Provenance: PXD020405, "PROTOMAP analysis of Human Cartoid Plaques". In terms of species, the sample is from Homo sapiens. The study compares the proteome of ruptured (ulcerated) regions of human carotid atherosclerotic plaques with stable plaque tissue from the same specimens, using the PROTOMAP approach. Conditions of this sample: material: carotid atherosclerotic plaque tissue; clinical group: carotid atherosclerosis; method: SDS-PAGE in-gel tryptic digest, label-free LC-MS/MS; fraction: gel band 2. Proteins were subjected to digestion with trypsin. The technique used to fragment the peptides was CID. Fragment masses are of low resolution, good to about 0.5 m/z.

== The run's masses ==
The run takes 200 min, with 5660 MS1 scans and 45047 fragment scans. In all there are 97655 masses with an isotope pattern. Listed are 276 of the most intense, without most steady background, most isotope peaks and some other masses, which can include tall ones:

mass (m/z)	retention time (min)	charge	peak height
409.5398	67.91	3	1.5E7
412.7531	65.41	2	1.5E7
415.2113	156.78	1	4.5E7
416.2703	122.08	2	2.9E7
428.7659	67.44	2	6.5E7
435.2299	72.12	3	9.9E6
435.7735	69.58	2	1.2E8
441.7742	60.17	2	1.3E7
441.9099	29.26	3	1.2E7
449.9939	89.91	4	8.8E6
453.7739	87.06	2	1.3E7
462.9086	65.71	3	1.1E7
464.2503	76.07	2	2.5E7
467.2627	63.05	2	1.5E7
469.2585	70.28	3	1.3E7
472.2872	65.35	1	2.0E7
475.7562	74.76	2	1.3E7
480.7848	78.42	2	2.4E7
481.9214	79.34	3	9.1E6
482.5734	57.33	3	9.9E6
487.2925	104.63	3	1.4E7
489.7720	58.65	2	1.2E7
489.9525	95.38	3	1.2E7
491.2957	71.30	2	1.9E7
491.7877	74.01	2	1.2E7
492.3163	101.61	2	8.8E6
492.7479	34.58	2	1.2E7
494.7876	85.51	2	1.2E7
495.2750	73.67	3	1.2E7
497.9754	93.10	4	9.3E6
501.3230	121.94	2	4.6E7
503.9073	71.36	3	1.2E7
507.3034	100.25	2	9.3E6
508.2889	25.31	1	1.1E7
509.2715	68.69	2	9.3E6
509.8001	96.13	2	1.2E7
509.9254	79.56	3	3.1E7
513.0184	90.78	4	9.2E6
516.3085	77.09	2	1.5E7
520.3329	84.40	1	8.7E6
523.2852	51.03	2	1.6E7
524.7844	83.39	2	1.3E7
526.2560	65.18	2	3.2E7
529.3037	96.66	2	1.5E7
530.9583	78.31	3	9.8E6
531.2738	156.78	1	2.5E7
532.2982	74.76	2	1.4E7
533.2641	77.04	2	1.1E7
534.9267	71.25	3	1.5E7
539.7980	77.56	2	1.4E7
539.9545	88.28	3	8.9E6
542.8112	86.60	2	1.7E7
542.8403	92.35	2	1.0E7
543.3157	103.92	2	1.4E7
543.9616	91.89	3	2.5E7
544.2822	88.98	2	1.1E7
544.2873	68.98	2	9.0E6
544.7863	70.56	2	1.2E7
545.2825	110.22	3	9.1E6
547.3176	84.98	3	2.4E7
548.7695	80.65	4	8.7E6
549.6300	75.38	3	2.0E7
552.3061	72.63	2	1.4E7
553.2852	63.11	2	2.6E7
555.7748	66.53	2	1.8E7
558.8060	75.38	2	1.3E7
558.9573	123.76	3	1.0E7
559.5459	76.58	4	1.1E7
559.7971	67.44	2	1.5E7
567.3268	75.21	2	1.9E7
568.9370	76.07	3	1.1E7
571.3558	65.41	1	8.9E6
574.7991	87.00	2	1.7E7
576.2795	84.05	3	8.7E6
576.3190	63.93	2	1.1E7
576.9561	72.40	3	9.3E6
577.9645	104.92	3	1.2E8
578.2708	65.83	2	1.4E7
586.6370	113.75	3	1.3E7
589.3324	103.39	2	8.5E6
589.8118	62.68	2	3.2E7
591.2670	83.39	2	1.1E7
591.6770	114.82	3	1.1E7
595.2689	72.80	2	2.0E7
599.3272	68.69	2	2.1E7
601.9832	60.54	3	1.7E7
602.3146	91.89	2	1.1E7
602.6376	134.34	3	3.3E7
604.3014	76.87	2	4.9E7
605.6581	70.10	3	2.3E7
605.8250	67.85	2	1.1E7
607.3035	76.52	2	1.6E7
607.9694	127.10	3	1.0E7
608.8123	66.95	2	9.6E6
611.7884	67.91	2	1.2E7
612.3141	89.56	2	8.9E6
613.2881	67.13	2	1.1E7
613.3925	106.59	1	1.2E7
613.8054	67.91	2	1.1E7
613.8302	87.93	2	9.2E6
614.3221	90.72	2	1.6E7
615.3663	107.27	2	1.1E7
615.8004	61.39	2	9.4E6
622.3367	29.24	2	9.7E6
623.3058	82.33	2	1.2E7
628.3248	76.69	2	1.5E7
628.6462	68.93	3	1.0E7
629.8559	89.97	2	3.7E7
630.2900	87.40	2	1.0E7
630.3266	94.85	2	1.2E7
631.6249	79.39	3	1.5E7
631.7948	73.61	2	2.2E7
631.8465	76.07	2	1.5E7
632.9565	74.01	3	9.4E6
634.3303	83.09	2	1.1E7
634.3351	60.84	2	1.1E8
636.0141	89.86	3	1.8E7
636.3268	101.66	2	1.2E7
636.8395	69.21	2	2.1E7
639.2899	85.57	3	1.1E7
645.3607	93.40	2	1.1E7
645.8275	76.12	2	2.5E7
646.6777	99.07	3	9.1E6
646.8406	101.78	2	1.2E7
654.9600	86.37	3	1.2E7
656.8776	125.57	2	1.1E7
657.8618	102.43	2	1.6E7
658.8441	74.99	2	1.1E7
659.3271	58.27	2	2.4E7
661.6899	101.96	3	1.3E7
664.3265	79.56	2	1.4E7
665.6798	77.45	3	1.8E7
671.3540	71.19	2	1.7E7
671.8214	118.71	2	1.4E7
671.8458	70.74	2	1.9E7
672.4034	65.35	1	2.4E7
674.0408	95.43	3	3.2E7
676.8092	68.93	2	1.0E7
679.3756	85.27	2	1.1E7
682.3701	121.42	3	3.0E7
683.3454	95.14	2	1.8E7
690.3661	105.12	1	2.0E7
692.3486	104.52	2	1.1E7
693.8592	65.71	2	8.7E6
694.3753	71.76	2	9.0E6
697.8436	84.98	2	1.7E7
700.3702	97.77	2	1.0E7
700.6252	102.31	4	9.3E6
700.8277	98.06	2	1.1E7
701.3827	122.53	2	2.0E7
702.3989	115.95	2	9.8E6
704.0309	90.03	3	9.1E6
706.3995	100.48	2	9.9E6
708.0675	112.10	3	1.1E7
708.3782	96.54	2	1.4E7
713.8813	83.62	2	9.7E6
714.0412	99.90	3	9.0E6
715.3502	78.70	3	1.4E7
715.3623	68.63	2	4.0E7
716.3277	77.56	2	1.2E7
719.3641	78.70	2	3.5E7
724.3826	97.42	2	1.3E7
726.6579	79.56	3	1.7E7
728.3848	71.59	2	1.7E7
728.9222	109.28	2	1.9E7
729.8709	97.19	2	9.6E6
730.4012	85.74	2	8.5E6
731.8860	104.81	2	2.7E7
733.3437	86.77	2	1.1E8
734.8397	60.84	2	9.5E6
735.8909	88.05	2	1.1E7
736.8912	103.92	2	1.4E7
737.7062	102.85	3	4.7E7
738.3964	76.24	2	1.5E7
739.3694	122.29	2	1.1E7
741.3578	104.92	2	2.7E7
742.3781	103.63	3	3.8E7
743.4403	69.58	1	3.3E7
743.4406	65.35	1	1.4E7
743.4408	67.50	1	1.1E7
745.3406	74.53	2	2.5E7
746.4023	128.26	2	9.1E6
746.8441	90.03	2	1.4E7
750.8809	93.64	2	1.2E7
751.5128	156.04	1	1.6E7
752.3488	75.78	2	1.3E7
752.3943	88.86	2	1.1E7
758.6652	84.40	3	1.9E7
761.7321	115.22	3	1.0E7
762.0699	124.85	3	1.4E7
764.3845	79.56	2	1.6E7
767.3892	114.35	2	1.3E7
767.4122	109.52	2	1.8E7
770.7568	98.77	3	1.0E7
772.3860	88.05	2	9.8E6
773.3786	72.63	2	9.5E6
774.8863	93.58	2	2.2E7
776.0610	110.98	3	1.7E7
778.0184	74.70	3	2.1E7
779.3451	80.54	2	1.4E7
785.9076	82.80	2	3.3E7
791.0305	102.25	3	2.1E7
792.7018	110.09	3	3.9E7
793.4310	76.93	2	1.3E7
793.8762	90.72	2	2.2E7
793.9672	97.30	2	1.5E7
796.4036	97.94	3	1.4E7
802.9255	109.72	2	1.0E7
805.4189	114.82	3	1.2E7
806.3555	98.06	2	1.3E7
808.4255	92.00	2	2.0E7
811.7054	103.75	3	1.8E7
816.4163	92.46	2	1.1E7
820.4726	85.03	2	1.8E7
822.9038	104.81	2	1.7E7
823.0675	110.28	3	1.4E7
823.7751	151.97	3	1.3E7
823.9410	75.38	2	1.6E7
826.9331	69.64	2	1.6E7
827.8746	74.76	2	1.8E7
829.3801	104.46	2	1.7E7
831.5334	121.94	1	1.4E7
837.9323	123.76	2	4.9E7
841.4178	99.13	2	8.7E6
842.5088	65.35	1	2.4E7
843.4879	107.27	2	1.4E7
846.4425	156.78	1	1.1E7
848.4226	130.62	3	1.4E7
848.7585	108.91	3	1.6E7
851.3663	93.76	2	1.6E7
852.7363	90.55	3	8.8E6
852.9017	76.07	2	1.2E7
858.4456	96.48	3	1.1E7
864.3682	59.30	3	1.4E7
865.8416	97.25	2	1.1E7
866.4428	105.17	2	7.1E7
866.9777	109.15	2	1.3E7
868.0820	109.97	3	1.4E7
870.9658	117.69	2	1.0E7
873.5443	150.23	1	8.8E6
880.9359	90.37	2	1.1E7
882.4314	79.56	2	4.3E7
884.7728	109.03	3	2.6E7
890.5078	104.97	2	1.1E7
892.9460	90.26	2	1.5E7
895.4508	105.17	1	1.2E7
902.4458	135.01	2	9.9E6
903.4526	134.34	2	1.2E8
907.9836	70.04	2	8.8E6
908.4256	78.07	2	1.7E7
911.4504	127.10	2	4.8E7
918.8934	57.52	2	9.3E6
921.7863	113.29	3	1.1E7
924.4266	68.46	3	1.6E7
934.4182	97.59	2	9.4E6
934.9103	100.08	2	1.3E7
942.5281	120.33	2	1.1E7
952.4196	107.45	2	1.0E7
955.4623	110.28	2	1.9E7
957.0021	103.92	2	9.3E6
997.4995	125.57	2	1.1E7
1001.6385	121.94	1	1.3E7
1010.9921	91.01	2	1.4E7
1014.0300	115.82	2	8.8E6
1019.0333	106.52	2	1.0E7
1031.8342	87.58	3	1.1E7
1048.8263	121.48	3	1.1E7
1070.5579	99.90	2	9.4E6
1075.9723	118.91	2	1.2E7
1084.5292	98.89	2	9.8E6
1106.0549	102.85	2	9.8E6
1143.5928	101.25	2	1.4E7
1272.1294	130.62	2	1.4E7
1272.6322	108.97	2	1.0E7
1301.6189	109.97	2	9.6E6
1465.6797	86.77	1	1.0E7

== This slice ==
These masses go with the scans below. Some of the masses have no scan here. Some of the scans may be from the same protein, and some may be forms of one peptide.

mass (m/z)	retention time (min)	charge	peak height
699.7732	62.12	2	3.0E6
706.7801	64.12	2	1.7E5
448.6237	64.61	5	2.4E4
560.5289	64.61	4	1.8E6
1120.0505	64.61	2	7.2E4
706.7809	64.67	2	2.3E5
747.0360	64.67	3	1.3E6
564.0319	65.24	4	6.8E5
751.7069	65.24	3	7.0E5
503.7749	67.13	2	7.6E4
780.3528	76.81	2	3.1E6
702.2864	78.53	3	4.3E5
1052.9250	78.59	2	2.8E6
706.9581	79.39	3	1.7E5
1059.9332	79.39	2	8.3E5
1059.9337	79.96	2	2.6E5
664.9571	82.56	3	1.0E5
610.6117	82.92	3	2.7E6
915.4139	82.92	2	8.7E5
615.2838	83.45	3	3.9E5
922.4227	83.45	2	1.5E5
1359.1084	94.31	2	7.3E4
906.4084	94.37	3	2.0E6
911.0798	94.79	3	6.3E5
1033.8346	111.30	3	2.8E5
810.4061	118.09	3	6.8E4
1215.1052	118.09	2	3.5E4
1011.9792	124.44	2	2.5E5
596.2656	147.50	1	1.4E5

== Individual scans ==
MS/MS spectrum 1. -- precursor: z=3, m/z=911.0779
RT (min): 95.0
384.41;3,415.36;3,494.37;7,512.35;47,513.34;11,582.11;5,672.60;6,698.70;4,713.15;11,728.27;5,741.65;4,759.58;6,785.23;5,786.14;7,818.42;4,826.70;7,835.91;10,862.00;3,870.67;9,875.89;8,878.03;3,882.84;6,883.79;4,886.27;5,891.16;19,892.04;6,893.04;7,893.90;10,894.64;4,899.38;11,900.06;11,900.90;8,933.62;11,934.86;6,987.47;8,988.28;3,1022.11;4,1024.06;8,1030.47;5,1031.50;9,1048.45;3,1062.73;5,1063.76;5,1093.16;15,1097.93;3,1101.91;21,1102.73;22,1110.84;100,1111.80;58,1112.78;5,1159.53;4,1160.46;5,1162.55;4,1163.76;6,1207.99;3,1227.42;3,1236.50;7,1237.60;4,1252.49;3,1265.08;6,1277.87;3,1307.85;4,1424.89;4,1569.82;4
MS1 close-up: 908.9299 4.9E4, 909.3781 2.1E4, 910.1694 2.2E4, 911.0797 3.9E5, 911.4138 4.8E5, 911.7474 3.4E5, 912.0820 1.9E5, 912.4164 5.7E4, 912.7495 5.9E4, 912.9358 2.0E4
Matched peaks: {"y5": 415.36, "y6-H2O": 494.37, "y6": 512.35, "y6 13C": 513.34, "b13++": 713.15, "b14++": 741.65, "b17-H2O++": 891.16, "b9-NH3 or y17-H2O++": 899.38, "b17++": 900.06, "y9": 933.62, "b19++": 1030.47, "b20-H2O++ or b20-NH3++": 1101.91, "b20++": 1110.84, "b11": 1162.55, "b13": 1424.89, "y15": 1569.82}
Peptide matches:
* GRVPAGQSYFVDFGSTEC(pam)SC(cam)PPGGGK 0.75

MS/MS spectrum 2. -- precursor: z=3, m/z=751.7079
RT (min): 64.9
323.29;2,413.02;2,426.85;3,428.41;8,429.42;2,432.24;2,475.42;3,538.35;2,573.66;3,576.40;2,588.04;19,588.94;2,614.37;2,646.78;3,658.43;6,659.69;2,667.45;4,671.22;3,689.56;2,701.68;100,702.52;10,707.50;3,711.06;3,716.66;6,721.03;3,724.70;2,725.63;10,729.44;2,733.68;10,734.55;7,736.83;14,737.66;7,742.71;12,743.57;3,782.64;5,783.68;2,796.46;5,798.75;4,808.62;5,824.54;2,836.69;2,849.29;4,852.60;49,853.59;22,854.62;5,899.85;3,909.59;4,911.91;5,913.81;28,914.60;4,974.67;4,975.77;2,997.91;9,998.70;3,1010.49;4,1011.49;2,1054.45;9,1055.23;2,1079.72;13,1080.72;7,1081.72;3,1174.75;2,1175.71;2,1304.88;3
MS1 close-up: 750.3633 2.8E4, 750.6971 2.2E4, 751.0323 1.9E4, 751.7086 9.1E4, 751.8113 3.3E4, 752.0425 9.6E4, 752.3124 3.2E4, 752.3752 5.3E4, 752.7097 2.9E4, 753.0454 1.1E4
Matched peaks: {"y4": 428.41, "y4 13C": 429.42, "b3": 432.24, "b8++": 475.42, "b10++": 588.04, "b5": 658.43, "y6-H2O": 667.45, "y13++": 701.68, "b13++": 736.83, "y7": 782.64, "y7 13C": 783.68, "y15++": 798.75, "a7": 824.54, "b7": 852.60, "y8": 853.59, "y8 13C": 854.62, "b16++": 913.81, "b18++": 997.91, "b19++": 1054.45, "y10": 1079.72, "y10 13C": 1080.72, "b10": 1174.75, "y12": 1304.88}
Peptide matches:
* TC(pam)RPEGHPPQPEAPQEPALK 0.70

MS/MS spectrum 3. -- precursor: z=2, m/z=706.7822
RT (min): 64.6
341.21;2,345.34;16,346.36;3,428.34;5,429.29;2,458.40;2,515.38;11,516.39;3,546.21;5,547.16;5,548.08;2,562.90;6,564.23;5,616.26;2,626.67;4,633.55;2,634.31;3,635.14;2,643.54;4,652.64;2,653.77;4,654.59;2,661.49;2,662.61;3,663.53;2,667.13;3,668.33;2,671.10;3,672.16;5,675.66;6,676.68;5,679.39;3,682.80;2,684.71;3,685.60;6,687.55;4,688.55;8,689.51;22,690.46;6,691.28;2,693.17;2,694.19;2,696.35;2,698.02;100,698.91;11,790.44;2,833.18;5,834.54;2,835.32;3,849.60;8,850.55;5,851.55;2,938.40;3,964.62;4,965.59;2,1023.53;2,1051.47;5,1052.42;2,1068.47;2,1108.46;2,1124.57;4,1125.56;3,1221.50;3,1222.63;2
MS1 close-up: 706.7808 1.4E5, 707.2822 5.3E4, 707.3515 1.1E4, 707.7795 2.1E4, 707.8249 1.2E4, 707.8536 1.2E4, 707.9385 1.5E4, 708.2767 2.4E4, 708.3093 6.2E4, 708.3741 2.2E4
Matched peaks: {"y3": 345.34, "y4": 458.40, "y5": 515.38, "y5 13C": 516.39, "b4-H2O": 546.21, "b4-NH3": 547.16, "b4-NH3 13C": 548.08, "y9++": 562.90, "b4": 564.23, "y6": 689.51, "y6 13C": 690.46, "p-H2O++": 698.02, "y7": 849.60, "y7 13C": 850.55, "b7-NH3": 938.40, "y8": 964.62, "y8 13C": 965.59, "b8-NH3": 1051.47, "b8-NH3 13C": 1052.42, "b8": 1068.47, "b9-NH3": 1108.46, "y9": 1124.57, "b10-NH3": 1221.50, "b10-NH3 13C": 1222.63}
Peptide matches:
* QC(cam)C(cam)DC(cam)C(pam)GLGLR 0.90

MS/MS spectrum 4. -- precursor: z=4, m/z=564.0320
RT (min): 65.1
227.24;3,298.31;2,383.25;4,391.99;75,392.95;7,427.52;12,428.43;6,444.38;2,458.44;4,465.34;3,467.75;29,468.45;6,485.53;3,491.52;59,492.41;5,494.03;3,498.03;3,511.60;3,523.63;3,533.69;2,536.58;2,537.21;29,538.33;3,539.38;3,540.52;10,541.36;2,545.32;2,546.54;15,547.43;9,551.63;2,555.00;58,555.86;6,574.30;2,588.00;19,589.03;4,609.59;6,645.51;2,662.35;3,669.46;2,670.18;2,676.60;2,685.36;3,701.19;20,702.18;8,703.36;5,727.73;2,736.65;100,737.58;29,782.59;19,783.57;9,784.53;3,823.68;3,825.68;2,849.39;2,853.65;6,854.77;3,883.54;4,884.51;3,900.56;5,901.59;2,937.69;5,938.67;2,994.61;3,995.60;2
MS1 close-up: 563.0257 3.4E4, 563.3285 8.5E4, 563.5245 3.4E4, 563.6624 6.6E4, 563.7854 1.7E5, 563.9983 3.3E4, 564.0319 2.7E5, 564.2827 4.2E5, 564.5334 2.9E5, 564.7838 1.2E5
Matched peaks: none
Peptide matches: no peptide assigned

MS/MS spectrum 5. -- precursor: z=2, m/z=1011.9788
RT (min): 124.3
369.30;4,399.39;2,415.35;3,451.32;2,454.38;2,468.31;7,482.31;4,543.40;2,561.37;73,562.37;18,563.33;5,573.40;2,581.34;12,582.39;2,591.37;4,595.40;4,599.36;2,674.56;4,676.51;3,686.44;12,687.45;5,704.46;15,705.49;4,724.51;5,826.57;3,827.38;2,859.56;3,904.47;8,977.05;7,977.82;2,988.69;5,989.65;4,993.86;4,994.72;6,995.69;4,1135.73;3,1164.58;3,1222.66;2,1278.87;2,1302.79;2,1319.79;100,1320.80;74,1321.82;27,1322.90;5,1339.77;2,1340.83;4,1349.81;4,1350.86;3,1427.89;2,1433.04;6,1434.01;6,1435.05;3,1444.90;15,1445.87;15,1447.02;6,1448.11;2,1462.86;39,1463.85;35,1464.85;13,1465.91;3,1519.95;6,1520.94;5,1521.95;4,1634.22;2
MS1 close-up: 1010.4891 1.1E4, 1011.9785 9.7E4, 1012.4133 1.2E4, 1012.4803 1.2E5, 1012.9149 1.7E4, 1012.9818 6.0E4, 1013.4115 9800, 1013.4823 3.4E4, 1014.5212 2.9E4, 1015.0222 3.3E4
Matched peaks: none
Peptide matches: no peptide assigned

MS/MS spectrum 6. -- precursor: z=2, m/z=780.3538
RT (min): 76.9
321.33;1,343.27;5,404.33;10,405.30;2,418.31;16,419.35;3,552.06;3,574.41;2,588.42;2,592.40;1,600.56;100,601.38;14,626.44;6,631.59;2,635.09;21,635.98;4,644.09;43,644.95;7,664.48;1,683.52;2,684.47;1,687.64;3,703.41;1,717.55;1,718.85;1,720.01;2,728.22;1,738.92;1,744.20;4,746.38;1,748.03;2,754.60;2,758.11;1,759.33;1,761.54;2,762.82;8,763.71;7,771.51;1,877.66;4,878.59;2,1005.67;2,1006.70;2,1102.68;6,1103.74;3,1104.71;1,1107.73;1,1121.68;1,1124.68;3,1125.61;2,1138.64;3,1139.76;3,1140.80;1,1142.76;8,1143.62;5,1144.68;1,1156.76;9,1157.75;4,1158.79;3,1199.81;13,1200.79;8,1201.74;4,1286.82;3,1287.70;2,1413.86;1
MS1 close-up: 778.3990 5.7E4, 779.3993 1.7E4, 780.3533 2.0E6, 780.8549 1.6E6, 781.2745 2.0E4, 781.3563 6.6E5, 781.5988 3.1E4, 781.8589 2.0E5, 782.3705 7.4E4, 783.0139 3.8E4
Matched peaks: {"b3-H2O": 343.27, "y3": 404.33, "y3 13C": 405.30, "y9++": 552.06, "y10++": 600.56, "y11-H2O++": 635.09, "y11++": 644.09, "b6": 683.52, "b6 13C": 684.47, "y12++": 687.64, "y7": 877.66, "y7 13C": 878.59, "y9": 1102.68, "y9 13C": 1103.74, "b10-H2O": 1138.64, "b10": 1156.76, "b10 13C": 1157.75, "y10": 1199.81, "y10 13C": 1200.79, "y11": 1286.82, "y11 13C": 1287.70}
Peptide matches:
* WSSPPQC(cam)E(me)GLPC(cam)K 0.75
* WSSPPQC(cam)EGLPC(cam)K(me) 0.05

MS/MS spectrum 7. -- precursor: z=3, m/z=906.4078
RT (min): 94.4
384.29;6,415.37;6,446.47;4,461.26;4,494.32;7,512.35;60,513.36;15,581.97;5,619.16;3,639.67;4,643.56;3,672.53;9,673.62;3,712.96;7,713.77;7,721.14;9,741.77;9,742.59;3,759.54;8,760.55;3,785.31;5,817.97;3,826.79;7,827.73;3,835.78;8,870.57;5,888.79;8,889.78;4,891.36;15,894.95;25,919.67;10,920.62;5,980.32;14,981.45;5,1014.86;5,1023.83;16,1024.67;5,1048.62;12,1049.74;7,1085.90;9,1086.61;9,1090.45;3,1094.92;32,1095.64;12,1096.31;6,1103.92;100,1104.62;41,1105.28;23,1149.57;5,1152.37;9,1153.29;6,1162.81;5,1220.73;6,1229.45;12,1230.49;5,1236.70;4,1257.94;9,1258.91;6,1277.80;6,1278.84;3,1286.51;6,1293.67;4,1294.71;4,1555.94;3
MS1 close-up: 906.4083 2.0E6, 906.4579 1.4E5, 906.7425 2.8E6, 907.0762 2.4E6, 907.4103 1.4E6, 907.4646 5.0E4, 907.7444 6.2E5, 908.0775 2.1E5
Matched peaks: {"y5": 415.37, "y6": 512.35, "y6 13C": 513.36, "b11++": 581.97, "b12++": 639.67, "y7": 672.53, "y7 13C": 673.62, "y14++": 721.14, "b14++": 741.77, "y8": 759.54, "y8 13C": 760.55, "b16++": 835.78, "b17-H2O++": 891.36, "y9": 919.67, "y9 13C": 920.62, "b18++": 980.32, "b19++": 1023.83, "y10": 1048.62, "y10 13C": 1049.74, "b20-H2O++": 1094.92, "b20++": 1103.92, "y11": 1149.57, "b21++": 1152.37, "b11": 1162.81, "b23++": 1229.45, "y12": 1236.70, "b24++": 1257.94, "b12": 1277.80, "b12 13C": 1278.84, "y13": 1293.67, "y13 13C": 1294.71}
Peptide matches:
* GRVPAGQSYFVDFGSTEC(cam)SC(cam)PPGGGK 0.99

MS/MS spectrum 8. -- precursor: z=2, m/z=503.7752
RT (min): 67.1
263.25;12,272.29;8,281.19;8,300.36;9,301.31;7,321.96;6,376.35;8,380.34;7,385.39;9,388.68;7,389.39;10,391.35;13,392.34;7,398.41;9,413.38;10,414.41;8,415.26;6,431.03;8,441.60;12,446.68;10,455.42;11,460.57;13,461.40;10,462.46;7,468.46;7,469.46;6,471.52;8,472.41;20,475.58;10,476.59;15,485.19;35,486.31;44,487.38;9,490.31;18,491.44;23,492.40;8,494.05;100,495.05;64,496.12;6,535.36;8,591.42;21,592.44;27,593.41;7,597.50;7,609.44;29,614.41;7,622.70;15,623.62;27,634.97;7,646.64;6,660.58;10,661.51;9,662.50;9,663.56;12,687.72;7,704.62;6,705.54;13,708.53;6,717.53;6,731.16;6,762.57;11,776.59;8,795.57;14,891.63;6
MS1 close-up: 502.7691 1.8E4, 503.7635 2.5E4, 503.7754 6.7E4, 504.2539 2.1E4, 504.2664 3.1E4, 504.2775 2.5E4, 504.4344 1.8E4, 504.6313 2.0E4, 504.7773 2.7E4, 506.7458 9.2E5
Matched peaks: {"y2": 272.29, "b3-H2O": 281.19, "b4-H2O": 380.34, "y3": 385.39, "b4 or y7++": 398.41, "y8++ or y4-NH3": 455.42, "y4": 472.41, "b5": 535.36, "y5-H2O": 591.42, "y5-NH3": 592.44, "y5-NH3 13C": 593.41, "y5": 609.44, "y6": 708.53, "b7-H2O": 717.53, "y7": 795.57, "y8-H2O": 891.63}
Peptide matches:
* PNSVHSIPR 0.99

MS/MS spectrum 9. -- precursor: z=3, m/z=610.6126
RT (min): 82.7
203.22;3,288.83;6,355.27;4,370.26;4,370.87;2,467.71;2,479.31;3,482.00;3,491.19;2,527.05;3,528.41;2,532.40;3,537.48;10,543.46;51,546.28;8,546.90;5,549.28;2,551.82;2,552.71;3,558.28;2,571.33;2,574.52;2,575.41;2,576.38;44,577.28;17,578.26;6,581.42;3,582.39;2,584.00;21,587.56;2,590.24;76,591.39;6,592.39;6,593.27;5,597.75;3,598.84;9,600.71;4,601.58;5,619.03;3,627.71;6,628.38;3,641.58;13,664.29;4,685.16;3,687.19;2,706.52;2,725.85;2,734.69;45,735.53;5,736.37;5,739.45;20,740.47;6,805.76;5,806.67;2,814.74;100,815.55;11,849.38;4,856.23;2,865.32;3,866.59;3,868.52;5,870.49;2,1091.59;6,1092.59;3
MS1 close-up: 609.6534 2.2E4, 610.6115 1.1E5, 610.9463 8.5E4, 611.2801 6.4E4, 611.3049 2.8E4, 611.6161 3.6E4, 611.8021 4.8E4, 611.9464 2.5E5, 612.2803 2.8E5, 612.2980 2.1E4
Matched peaks: {"b2": 203.22, "y4": 479.31, "b8++": 482.00, "b9-H2O++ or y13-H2O+++": 537.48, "y13+++": 543.46, "b9++ or y9-H2O++": 546.28, "b4": 549.28, "y5": 576.38, "y5 13C": 577.28, "y10++": 584.00, "y11++": 641.58, "b5": 664.29, "y12++": 734.69, "y6": 739.45, "y6 13C": 740.47, "y13++": 814.74, "b7": 849.38, "y7": 868.52, "b9": 1091.59, "b9 13C": 1092.59}
Peptide matches:
* TTC(cam)WDGKLEYPTC(cam)AK 0.99

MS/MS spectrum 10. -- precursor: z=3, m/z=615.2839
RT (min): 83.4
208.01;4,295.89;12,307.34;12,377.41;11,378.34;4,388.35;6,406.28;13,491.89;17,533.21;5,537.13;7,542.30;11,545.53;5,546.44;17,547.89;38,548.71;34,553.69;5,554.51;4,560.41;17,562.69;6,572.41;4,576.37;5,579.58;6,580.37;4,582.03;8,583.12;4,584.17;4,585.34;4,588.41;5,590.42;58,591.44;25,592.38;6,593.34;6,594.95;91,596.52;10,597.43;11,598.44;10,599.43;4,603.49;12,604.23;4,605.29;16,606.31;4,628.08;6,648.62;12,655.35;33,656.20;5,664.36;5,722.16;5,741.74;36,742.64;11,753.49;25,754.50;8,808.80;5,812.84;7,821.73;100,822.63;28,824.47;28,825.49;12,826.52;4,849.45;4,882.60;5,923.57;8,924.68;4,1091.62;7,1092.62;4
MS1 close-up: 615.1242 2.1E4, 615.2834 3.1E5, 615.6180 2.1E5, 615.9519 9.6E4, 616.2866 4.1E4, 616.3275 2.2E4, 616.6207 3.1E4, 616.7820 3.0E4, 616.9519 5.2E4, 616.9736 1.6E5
Against scan 9, this peptide measures about 14.01 Da heavier. Recurring here: that scan's b5 and b9. Moved by the same mass, divided by the ion's charge: scan 9's y5 to 590.42, y6 to 753.49, y7 to 882.60, y11++ to 648.62, y12++ to 741.74.
Matched peaks: {"y5++": 295.89, "y6++": 377.41, "b9++": 546.44, "y13+++": 547.89, "y5": 590.42, "y5 13C": 591.44, "y11++": 648.62, "b5": 664.36, "y12++": 741.74, "y6": 753.49, "y6 13C": 754.50, "y13++": 821.73, "y7": 882.60, "b9": 1091.62, "b9 13C": 1092.62}
Peptide matches:
* TTC(cam)WDGKLEYPTC(pam)AK 0.70

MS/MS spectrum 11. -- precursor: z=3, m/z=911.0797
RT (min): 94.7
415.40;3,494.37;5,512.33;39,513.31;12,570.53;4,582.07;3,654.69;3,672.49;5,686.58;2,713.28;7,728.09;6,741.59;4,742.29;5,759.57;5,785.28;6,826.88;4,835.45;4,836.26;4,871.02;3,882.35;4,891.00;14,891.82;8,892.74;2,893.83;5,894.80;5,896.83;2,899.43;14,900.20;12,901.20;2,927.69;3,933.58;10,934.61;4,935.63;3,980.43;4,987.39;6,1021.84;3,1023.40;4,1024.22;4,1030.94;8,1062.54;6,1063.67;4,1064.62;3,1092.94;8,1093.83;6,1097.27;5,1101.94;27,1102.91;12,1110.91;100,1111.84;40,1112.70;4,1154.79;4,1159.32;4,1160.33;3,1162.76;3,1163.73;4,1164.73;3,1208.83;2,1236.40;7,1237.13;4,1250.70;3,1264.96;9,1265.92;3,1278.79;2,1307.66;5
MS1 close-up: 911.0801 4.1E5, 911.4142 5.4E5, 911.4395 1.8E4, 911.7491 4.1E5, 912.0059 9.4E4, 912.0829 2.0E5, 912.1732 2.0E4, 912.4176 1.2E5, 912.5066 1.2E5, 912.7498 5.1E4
Compared with scan 7, the neutral mass is about 14.02 Da heavier. Shared peaks include that scan's b11, y5, y6 and y7. Shifted by that mass, divided by the ion's charge: that scan's b20++ to 1110.91, b24++ to 1264.96, y9 to 933.58, y10 to 1062.54, y13 to 1307.66.
Matched peaks: {"y5": 415.40, "y6-H2O": 494.37, "y6": 512.33, "y6 13C": 513.31, "y7": 672.49, "y14++": 728.09, "b17-H2O++": 891.00, "b9-NH3 or y17-H2O++": 899.43, "y9": 933.58, "y9 13C": 934.61, "y10": 1062.54, "b20-H2O++ or b20-NH3++": 1101.94, "b20++": 1110.91, "b11": 1162.76, "b24++": 1264.96, "y13": 1307.66}
Peptide matches:
* GRVPAGQSYFVDFGSTEC(pam)SC(cam)PPGGGK 0.75

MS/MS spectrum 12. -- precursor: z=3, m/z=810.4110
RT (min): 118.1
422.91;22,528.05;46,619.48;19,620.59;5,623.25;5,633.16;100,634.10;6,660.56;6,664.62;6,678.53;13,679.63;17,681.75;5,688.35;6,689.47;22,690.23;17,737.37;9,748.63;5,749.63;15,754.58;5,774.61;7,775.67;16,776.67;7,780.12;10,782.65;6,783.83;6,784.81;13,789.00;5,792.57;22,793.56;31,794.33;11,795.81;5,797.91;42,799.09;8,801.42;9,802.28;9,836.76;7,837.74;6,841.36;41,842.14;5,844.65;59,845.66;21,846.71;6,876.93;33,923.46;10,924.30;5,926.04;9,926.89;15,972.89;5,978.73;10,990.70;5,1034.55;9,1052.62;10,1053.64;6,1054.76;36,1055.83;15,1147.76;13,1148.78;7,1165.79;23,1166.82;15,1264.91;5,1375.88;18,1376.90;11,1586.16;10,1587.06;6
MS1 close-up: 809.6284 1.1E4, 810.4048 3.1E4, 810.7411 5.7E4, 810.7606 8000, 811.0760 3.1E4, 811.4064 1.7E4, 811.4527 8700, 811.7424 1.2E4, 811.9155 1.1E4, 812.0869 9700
Matched peaks: {"y7++": 422.91, "y9++": 528.05, "y5": 619.48, "y5 13C": 620.59, "y11++": 633.16, "b6-H2O": 660.56, "b6": 678.53, "b13-H2O++": 679.63, "y12++": 689.47, "b7": 749.63, "b15-H2O++": 784.81, "b15++": 793.56, "y14++": 797.91, "b8": 836.76, "y15++": 841.36, "y7": 844.65, "y7 13C": 845.66, "y16++": 876.93, "y17++": 926.04, "b10-H2O": 1034.55, "b10": 1052.62, "b10 13C": 1053.64, "y9": 1054.76, "y9 13C": 1055.83, "b11-H2O": 1147.76, "b11-H2O 13C": 1148.78, "b11": 1165.79, "b11 13C": 1166.82, "y11": 1264.91, "b13": 1375.88, "b13 13C": 1376.90, "b15": 1586.16, "b15 13C": 1587.06}
Peptide matches:
* SEFSQVASN(deam)TIPLPLPQPNTC(cam)K 0.85

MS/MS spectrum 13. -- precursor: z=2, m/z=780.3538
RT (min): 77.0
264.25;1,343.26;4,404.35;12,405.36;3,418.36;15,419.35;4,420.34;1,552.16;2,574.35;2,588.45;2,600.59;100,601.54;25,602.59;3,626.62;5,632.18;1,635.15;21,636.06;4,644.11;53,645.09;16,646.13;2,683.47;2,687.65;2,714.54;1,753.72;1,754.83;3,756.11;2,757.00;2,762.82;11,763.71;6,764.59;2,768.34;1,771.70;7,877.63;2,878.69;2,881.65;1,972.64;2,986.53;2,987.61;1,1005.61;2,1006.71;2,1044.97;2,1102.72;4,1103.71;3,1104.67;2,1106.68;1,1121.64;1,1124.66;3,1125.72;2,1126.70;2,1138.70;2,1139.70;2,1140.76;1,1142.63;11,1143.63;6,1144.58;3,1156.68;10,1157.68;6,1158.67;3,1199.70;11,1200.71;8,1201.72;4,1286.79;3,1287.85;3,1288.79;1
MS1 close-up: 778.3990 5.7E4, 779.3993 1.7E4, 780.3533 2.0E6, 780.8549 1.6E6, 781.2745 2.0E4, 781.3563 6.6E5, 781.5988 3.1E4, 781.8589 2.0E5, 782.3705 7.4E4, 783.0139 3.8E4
Matched peaks: {"b3-H2O": 343.26, "y3": 418.36, "y3 13C": 419.35, "y5": 588.45, "y10++": 600.59, "y11-H2O++": 635.15, "y11++": 644.11, "b6": 683.47, "y12++": 687.65, "p-H2O++": 771.70, "y7": 877.63, "y7 13C": 878.69, "y8": 1005.61, "y8 13C": 1006.71, "y9": 1102.72, "y9 13C": 1103.71, "b10-H2O": 1124.66, "b10": 1142.63, "b10 13C": 1143.63, "y10": 1199.70, "y10 13C": 1200.71, "y11": 1286.79, "y11 13C": 1287.85}
Peptide matches:
* WSSPPQC(cam)EGLPC(pam)K 0.70

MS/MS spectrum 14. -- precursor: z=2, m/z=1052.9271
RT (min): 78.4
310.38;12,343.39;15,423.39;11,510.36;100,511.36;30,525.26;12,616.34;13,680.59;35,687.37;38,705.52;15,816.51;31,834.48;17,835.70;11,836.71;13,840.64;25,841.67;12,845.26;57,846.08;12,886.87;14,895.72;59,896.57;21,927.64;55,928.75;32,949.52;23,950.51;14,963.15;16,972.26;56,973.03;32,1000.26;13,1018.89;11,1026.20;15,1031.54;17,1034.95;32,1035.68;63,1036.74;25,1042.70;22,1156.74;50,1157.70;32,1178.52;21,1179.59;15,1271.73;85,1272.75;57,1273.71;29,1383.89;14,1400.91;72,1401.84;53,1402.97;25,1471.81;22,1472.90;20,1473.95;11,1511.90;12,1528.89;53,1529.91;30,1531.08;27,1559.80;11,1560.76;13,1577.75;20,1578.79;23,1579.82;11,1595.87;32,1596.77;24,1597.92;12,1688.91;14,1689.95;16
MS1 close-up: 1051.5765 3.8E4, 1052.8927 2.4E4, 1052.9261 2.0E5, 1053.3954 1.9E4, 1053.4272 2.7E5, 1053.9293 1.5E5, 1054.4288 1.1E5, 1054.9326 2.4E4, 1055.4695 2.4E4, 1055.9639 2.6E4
Matched peaks: {"y2": 310.38, "y3": 423.39, "y4": 510.36, "y4 13C": 511.36, "b6-H2O": 616.34, "y6": 680.59, "b7-H2O": 687.37, "b7": 705.52, "b8-H2O": 816.51, "b8": 834.48, "y7": 840.64, "y7 13C": 841.67, "y15++": 845.26, "y16++": 895.72, "y8": 927.64, "y8 13C": 928.75, "b9": 949.52, "b9 13C": 950.51, "y9": 1042.70, "y10": 1156.74, "y10 13C": 1157.70, "b11": 1178.52, "b11 13C": 1179.59, "y11": 1271.73, "y11 13C": 1272.75, "y12": 1400.91, "y12 13C": 1401.84, "y13": 1471.81, "y13 13C": 1472.90, "y14-NH3": 1511.90, "y14": 1528.89, "y14 13C": 1529.91, "b15-H2O": 1577.75, "b15-NH3": 1578.79, "b15-NH3 13C": 1579.82, "b15": 1595.87, "b15 13C": 1596.77, "y15": 1688.91, "y15 13C": 1689.95}
Peptide matches:
* EGETC(cam)GAEDNDSC(cam)GISLYK 0.99

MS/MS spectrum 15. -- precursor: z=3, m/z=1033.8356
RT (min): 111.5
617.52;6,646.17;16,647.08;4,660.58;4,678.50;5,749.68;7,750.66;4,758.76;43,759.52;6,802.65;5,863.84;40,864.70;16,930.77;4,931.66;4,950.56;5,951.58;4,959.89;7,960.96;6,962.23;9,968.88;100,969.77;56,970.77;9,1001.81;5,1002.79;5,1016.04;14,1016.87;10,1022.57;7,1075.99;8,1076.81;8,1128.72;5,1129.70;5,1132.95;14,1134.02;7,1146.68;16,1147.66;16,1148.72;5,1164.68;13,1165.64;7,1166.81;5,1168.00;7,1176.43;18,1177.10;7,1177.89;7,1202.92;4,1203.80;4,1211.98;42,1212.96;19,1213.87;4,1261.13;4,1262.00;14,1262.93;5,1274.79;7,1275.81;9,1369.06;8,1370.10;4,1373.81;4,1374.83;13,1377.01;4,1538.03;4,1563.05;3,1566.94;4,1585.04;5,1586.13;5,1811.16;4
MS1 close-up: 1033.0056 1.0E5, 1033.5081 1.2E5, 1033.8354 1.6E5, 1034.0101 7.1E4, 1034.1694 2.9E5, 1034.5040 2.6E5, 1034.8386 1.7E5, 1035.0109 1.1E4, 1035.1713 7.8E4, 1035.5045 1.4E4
Against scan 12, the neutral mass is about 670.27 Da heavier. Shared peaks include scan 12's b6. Shifted by that mass, divided by the ion's charge: scan 12's y15++ to 1176.43 (y21++ here), y16++ to 1211.98 (y22++ here).
Matched peaks: {"y11++ or y17+++": 646.17, "b6": 678.50, "y13++": 758.76, "y15++": 863.84, "b9": 950.56, "b9 13C": 951.58, "y26+++": 962.23, "y17++": 968.88, "y18-H2O++": 1016.04, "y19++": 1075.99, "y20++ or b21-H2O++": 1132.95, "b11-H2O": 1146.68, "b11-NH3": 1147.66, "b11-NH3 13C": 1148.72, "b11": 1164.68, "b11 13C": 1165.64, "y21++": 1176.43, "y22++": 1211.98, "y25++": 1369.06, "b13": 1374.83, "b15-H2O": 1566.94, "b15": 1585.04, "b15 13C": 1586.13}
Peptide matches:
* SEFSQVASNTIPLPLPQPNTC(cam)KDNGPC(cam)K 0.90

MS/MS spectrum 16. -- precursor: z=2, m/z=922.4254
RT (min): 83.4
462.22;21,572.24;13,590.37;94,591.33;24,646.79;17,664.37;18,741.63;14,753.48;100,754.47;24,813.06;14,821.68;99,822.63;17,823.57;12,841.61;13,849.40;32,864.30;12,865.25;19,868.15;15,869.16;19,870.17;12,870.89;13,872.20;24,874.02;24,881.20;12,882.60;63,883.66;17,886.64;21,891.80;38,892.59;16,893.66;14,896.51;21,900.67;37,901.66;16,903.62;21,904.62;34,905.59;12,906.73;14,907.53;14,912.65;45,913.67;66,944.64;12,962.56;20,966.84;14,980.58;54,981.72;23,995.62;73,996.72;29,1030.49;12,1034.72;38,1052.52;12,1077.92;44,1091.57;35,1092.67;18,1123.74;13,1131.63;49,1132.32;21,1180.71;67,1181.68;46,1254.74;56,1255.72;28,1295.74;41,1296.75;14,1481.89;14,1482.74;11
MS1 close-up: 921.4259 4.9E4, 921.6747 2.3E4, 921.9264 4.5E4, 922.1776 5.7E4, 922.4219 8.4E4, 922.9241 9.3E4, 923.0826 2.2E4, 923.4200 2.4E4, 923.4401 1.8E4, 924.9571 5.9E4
Relative to scan 9, the neutral mass is about 14.02 Da heavier. Shared peaks include scan 9's b5, b7 and b9. Shifted by that mass, divided by the ion's charge: scan 9's y5 to 590.37, y6 to 753.48, y7 to 882.60, y12++ to 741.63, y13++ to 821.68.
Matched peaks: {"y5": 590.37, "y5 13C": 591.33, "b5": 664.37, "y12++": 741.63, "y6": 753.48, "y6 13C": 754.47, "y13++": 821.68, "b7": 849.40, "y14++": 872.20, "y7": 882.60, "y7 13C": 883.66, "p-H2O++": 913.67, "b8": 962.56, "y8": 995.62, "y8 13C": 996.72, "b9": 1091.57, "b9 13C": 1092.67, "y9": 1123.74, "y10": 1180.71, "y10 13C": 1181.68, "b10": 1254.74, "b10 13C": 1255.72, "y11": 1295.74, "y11 13C": 1296.75, "y12": 1481.89, "y12 13C": 1482.74}
Peptide matches:
* TTC(cam)WDGKLEYPTC(pam)AK 0.70

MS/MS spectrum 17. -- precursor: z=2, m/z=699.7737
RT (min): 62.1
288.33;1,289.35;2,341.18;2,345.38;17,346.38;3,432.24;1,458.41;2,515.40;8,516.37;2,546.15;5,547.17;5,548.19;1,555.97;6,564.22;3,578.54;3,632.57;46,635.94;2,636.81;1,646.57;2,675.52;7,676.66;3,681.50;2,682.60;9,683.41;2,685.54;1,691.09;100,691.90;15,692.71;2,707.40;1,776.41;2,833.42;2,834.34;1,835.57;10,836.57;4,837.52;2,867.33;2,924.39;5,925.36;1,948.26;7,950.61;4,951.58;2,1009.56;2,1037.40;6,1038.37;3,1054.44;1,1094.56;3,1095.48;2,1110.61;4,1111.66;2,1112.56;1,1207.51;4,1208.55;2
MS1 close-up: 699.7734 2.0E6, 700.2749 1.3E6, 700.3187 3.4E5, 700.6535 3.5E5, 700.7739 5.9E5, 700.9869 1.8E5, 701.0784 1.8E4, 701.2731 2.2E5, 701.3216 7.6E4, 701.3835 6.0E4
Compared with scan 3, this peptide measures about 14.02 Da lighter. Shared peaks include that scan's b4, y3, y4 and y5. Moved by the same mass: that scan's b8 to 1054.44, y6 to 675.52, y7 to 835.57, y8 to 950.61, y9 to 1110.61.
Matched peaks: {"y2": 288.33, "y3": 345.38, "y4": 458.41, "y5": 515.40, "y5 13C": 516.37, "b4-H2O": 546.15, "b4-NH3": 547.17, "b4-NH3 13C": 548.19, "y9++": 555.97, "b4": 564.22, "y6": 675.52, "y6 13C": 676.66, "p-H2O++": 691.09, "y7": 835.57, "y7 13C": 836.57, "b7-NH3": 924.39, "b7-NH3 13C": 925.36, "y8": 950.61, "y8 13C": 951.58, "b8-NH3": 1037.40, "b8-NH3 13C": 1038.37, "b8": 1054.44, "b9-NH3": 1094.56, "b9-NH3 13C": 1095.48, "y9": 1110.61, "y9 13C": 1111.66, "b10-NH3": 1207.51, "b10-NH3 13C": 1208.55}
Peptide matches:
* QC(cam)C(cam)DC(cam)C(cam)GLGLR 0.99

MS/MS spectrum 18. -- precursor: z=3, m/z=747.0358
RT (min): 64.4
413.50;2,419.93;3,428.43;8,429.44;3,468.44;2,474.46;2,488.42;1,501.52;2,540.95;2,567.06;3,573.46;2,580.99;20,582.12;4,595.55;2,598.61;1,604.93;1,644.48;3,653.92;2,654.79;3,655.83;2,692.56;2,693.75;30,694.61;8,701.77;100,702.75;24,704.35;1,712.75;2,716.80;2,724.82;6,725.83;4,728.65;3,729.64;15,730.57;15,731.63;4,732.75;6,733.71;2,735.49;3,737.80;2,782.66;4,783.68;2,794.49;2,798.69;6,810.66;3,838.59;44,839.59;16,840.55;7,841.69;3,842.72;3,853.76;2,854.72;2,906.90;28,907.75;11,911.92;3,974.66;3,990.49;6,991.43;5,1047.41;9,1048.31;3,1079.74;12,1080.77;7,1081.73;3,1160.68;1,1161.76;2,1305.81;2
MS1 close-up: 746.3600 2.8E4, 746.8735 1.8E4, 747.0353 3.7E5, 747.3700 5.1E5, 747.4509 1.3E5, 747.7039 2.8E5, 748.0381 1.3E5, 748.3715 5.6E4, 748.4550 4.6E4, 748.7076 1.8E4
Matched peaks: {"b7++": 419.93, "y4": 428.43, "y4 13C": 429.44, "b8++": 468.44, "b10++": 580.99, "b5": 644.48, "b12++": 693.75, "y13++": 701.77, "b13++": 729.64, "y7": 782.66, "y7 13C": 783.68, "y15++": 798.69, "b7": 838.59, "b7 13C": 839.59, "y8": 853.76, "y8 13C": 854.72, "b16++": 906.90, "b19++": 1047.41, "y10": 1079.74, "y10 13C": 1080.77, "b10": 1160.68}
Peptide matches:
* TC(cam)RPEGHPPQPEAPQEPALK 0.99

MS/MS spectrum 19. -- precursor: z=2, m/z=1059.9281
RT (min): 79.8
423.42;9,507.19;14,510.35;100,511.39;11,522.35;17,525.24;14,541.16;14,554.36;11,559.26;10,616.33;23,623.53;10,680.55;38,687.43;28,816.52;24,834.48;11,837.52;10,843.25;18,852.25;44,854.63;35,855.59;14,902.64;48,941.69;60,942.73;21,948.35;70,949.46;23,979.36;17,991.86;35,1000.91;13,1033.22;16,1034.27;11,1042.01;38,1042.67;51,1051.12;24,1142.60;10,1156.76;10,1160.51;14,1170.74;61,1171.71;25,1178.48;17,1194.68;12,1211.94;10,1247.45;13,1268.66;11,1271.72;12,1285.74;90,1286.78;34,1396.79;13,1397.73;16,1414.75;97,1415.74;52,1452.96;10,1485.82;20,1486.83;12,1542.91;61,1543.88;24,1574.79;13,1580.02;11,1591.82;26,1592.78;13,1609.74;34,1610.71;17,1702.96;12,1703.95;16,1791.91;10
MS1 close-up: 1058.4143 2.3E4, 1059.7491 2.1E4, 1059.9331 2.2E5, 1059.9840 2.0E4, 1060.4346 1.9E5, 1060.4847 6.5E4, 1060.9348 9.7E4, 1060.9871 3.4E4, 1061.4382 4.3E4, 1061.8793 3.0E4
Compared with scan 14, this peptide measures about 14.00 Da heavier. Recurring here: that scan's b8, b11, y3, y4 and y6. Shifted by that mass: scan 14's b15 to 1609.74, y7 to 854.63, y8 to 941.69, y10 to 1170.74, y11 to 1285.74.
Matched peaks: {"y3": 423.42, "y4": 510.35, "y4 13C": 511.39, "b5-H2O": 559.26, "b6-H2O": 616.33, "y5": 623.53, "y6": 680.55, "b7-H2O": 687.43, "b8-H2O": 816.52, "b8": 834.48, "y7-NH3": 837.52, "y15++": 852.25, "y7": 854.63, "y7 13C": 855.59, "y16++": 902.64, "y8": 941.69, "y8 13C": 942.73, "p-H2O++": 1051.12, "b11-H2O": 1160.51, "y10": 1170.74, "y10 13C": 1171.71, "b11": 1178.48, "y11-NH3": 1268.66, "y11": 1285.74, "y11 13C": 1286.78, "y12-H2O": 1396.79, "y12-NH3": 1397.73, "y12": 1414.75, "y12 13C": 1415.74, "y13": 1485.82, "y13 13C": 1486.83, "y14": 1542.91, "y14 13C": 1543.88, "b15": 1609.74, "b15 13C": 1610.71, "y15": 1702.96, "b17-H2O": 1791.91}
Peptide matches:
* EGETC(cam)GAEDNDSC(pam)GISLYK 0.90

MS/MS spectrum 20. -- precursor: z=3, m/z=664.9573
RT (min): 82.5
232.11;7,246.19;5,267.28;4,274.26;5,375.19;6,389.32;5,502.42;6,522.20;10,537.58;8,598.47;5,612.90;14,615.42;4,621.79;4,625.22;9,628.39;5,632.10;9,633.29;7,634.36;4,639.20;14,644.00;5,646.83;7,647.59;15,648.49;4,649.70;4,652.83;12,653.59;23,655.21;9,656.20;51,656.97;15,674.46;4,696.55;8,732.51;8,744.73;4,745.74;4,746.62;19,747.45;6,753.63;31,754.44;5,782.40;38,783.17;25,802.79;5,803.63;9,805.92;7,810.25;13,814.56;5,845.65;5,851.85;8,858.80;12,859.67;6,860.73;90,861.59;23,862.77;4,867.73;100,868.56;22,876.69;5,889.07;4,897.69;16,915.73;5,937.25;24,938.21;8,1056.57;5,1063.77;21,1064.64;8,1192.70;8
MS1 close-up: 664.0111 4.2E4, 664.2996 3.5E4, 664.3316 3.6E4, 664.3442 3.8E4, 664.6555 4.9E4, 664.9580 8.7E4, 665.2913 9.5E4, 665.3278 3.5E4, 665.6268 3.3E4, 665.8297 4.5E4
Matched peaks: none
Peptide matches: unassigned

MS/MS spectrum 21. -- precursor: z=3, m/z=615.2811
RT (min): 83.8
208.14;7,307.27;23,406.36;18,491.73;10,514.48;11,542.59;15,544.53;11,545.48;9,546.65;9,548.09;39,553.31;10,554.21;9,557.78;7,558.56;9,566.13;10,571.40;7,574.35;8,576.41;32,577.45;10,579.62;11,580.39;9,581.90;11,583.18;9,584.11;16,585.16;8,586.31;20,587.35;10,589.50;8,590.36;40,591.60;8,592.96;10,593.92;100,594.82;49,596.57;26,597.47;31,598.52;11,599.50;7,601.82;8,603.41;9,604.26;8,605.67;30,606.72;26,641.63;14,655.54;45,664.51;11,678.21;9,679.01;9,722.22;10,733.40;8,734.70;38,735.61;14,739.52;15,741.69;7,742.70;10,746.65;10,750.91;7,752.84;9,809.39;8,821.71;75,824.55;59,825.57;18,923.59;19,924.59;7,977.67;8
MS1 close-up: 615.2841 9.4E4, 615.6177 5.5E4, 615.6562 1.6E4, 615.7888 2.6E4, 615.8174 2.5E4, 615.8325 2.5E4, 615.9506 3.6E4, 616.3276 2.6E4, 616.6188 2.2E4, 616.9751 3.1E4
Against scan 9, the neutral mass is about 14.01 Da heavier. The peaks in common include that scan's y5, y6, y10++, y11++ and y12++. Shifted by that mass, divided by the ion's charge: that scan's b5 to 678.21, y13++ to 821.71, y13+++ to 548.09.
Matched peaks: {"y8++": 491.73, "b9-H2O++": 544.53, "y13+++": 548.09, "b9++": 553.31, "y5": 576.41, "y5 13C": 577.45, "y14+++": 581.90, "y10++": 584.11, "y11++": 641.63, "b5": 678.21, "y12++": 734.70, "y6": 739.52, "y13++": 821.71}
Peptide matches:
* TTC(pam)WDGKLEYPTC(cam)AK 0.90

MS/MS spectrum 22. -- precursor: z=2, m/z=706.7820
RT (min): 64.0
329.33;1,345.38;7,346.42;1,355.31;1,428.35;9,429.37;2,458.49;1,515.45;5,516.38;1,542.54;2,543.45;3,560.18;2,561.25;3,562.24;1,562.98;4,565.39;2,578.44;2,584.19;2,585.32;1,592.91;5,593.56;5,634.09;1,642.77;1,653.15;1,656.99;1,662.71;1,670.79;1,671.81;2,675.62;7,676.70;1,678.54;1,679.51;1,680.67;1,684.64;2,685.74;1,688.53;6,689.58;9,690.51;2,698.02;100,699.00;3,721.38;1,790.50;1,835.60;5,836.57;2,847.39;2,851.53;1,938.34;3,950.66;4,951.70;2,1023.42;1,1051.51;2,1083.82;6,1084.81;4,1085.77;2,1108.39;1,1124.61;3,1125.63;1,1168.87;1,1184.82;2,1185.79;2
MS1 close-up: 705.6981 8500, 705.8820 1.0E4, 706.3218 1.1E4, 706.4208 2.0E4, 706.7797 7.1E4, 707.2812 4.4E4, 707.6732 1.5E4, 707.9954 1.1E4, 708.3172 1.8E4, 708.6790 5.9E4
The same precursor as scan 3. A modification may sit on another residue here, which would move the fragments between the two sites. Shared peaks include scan 3's y3, y5, y9 and y9++.
Matched peaks: {"y3": 345.38, "y5": 515.45, "y5 13C": 516.38, "b4-H2O": 560.18, "b4-NH3": 561.25, "b4-NH3 13C": 562.24, "y9++": 562.98, "b4": 578.44, "y6": 675.62, "y6 13C": 676.70, "p-H2O++": 698.02, "y7": 835.60, "y7 13C": 836.57, "b7-NH3": 938.34, "y8": 950.66, "y8 13C": 951.70, "b8-NH3": 1051.51, "y9": 1124.61}
Peptide matches:
* QC(cam)C(pam)DC(cam)C(cam)GLGLR 0.90

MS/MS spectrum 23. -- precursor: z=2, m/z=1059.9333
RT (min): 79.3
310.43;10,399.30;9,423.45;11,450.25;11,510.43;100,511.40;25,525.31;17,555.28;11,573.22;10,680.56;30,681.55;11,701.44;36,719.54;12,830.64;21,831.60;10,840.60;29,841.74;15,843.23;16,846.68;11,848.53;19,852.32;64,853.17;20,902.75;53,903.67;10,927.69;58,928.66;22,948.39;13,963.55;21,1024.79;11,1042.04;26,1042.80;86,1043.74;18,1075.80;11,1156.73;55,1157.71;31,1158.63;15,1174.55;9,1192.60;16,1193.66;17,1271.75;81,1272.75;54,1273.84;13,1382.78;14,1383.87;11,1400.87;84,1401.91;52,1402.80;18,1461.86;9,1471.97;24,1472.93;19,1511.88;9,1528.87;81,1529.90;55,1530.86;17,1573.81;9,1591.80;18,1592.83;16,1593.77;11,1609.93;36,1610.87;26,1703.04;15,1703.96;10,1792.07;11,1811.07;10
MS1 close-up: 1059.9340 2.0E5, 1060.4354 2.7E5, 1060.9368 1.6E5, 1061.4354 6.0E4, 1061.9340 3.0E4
Same precursor as scan 19. A modification may sit on another residue here, which would move the fragments between the two sites. Shared peaks include scan 19's b15, y3, y4, y6, y15, y15++ and y16++.
Matched peaks: {"y2": 310.43, "b4-H2O": 399.30, "y3": 423.45, "y4": 510.43, "y4 13C": 511.40, "y6": 680.56, "y6 13C": 681.55, "b7-H2O": 701.44, "b7": 719.54, "b8-H2O": 830.64, "b8-H2O 13C": 831.60, "y7": 840.60, "y7 13C": 841.74, "y15-H2O++": 843.23, "b8": 848.53, "y15++": 852.32, "y16++": 902.75, "y8": 927.69, "y8 13C": 928.66, "b9": 963.55, "y9": 1042.80, "y9 13C": 1043.74, "y10": 1156.73, "y10 13C": 1157.71, "b11-H2O": 1174.55, "b11": 1192.60, "y11": 1271.75, "y11 13C": 1272.75, "y12-H2O": 1382.78, "y12-H2O 13C": 1383.87, "y12": 1400.87, "y12 13C": 1401.91, "y13": 1471.97, "y13 13C": 1472.93, "y14-NH3": 1511.88, "y14": 1528.87, "y14 13C": 1529.90, "b15-H2O": 1591.80, "b15-H2O 13C": 1592.83, "b15": 1609.93, "b15 13C": 1610.87, "y15": 1703.04, "y15 13C": 1703.96}
Peptide matches:
* EGETC(pam)GAEDNDSC(cam)GISLYK 0.90

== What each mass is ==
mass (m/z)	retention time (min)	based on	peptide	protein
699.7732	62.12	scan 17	QC(cam)C(cam)DC(cam)C(cam)GLGLR	FBLN2
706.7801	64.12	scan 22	QC(cam)C(pam)DC(cam)C(cam)GLGLR	FBLN2
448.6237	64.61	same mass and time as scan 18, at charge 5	TC(cam)RPEGHPPQPEAPQEPALK	FBLN2
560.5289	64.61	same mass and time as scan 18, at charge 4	TC(cam)RPEGHPPQPEAPQEPALK	FBLN2
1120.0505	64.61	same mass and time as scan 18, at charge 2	TC(cam)RPEGHPPQPEAPQEPALK	FBLN2
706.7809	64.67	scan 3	QC(cam)C(cam)DC(cam)C(pam)GLGLR	FBLN2
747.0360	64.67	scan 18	TC(cam)RPEGHPPQPEAPQEPALK	FBLN2
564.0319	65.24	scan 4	unassigned	-
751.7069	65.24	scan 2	TC(pam)RPEGHPPQPEAPQEPALK (uncertain)	FBLN2, if the peptide is right
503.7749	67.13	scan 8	PNSVHSIPR	FBLN2
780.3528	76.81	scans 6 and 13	WSSPPQC(cam)E(me)GLPC(cam)K (site uncertain)	CFH
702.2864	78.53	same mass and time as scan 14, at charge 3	EGETC(cam)GAEDNDSC(cam)GISLYK	FBLN2
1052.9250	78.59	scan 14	EGETC(cam)GAEDNDSC(cam)GISLYK	FBLN2
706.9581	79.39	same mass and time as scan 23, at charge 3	EGETC(pam)GAEDNDSC(cam)GISLYK	FBLN2
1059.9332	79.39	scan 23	EGETC(pam)GAEDNDSC(cam)GISLYK	FBLN2
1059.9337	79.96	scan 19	EGETC(cam)GAEDNDSC(pam)GISLYK	FBLN2
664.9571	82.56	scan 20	unassigned	-
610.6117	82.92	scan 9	TTC(cam)WDGKLEYPTC(cam)AK	CFH (or a close relative)
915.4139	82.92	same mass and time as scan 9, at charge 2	TTC(cam)WDGKLEYPTC(cam)AK	CFH (or a close relative)
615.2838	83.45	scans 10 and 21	TTC(pam)WDGKLEYPTC(cam)AK	CFH (or a close relative)
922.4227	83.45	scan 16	TTC(cam)WDGKLEYPTC(pam)AK (uncertain)	CFH (or a close relative), if the peptide is right
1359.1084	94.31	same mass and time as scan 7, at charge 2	GRVPAGQSYFVDFGSTEC(cam)SC(cam)PPGGGK	FBLN2
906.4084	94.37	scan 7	GRVPAGQSYFVDFGSTEC(cam)SC(cam)PPGGGK	FBLN2
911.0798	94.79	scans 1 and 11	GRVPAGQSYFVDFGSTEC(pam)SC(cam)PPGGGK (uncertain)	FBLN2, if the peptide is right
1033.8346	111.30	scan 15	SEFSQVASNTIPLPLPQPNTC(cam)KDNGPC(cam)K	FBLN2
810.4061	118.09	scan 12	SEFSQVASN(deam)TIPLPLPQPNTC(cam)K	FBLN2
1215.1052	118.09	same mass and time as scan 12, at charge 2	SEFSQVASN(deam)TIPLPLPQPNTC(cam)K	FBLN2
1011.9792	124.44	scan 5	unassigned	-
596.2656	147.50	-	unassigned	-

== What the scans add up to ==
- Scans 3, 7, 8, 12, 14, 15, 17, 18, 19, 22 and 23: 7 peptides of Fibulin-2 (FBLN2, P98095). These scans cover residues 81-106, 423-431, 498-527 and 643-690 of its 1184 residues. Scans 1, 2 and 11 may belong here too.
- Scans 6, 9 and 21: 2 peptides of Complement factor H (CFH, P08603). These scans cover residues 920-932 and 1216-1230 of its 1231 residues. 1 of the peptides could also come from a close relative. Scans 10, 13 and 16 may belong here too.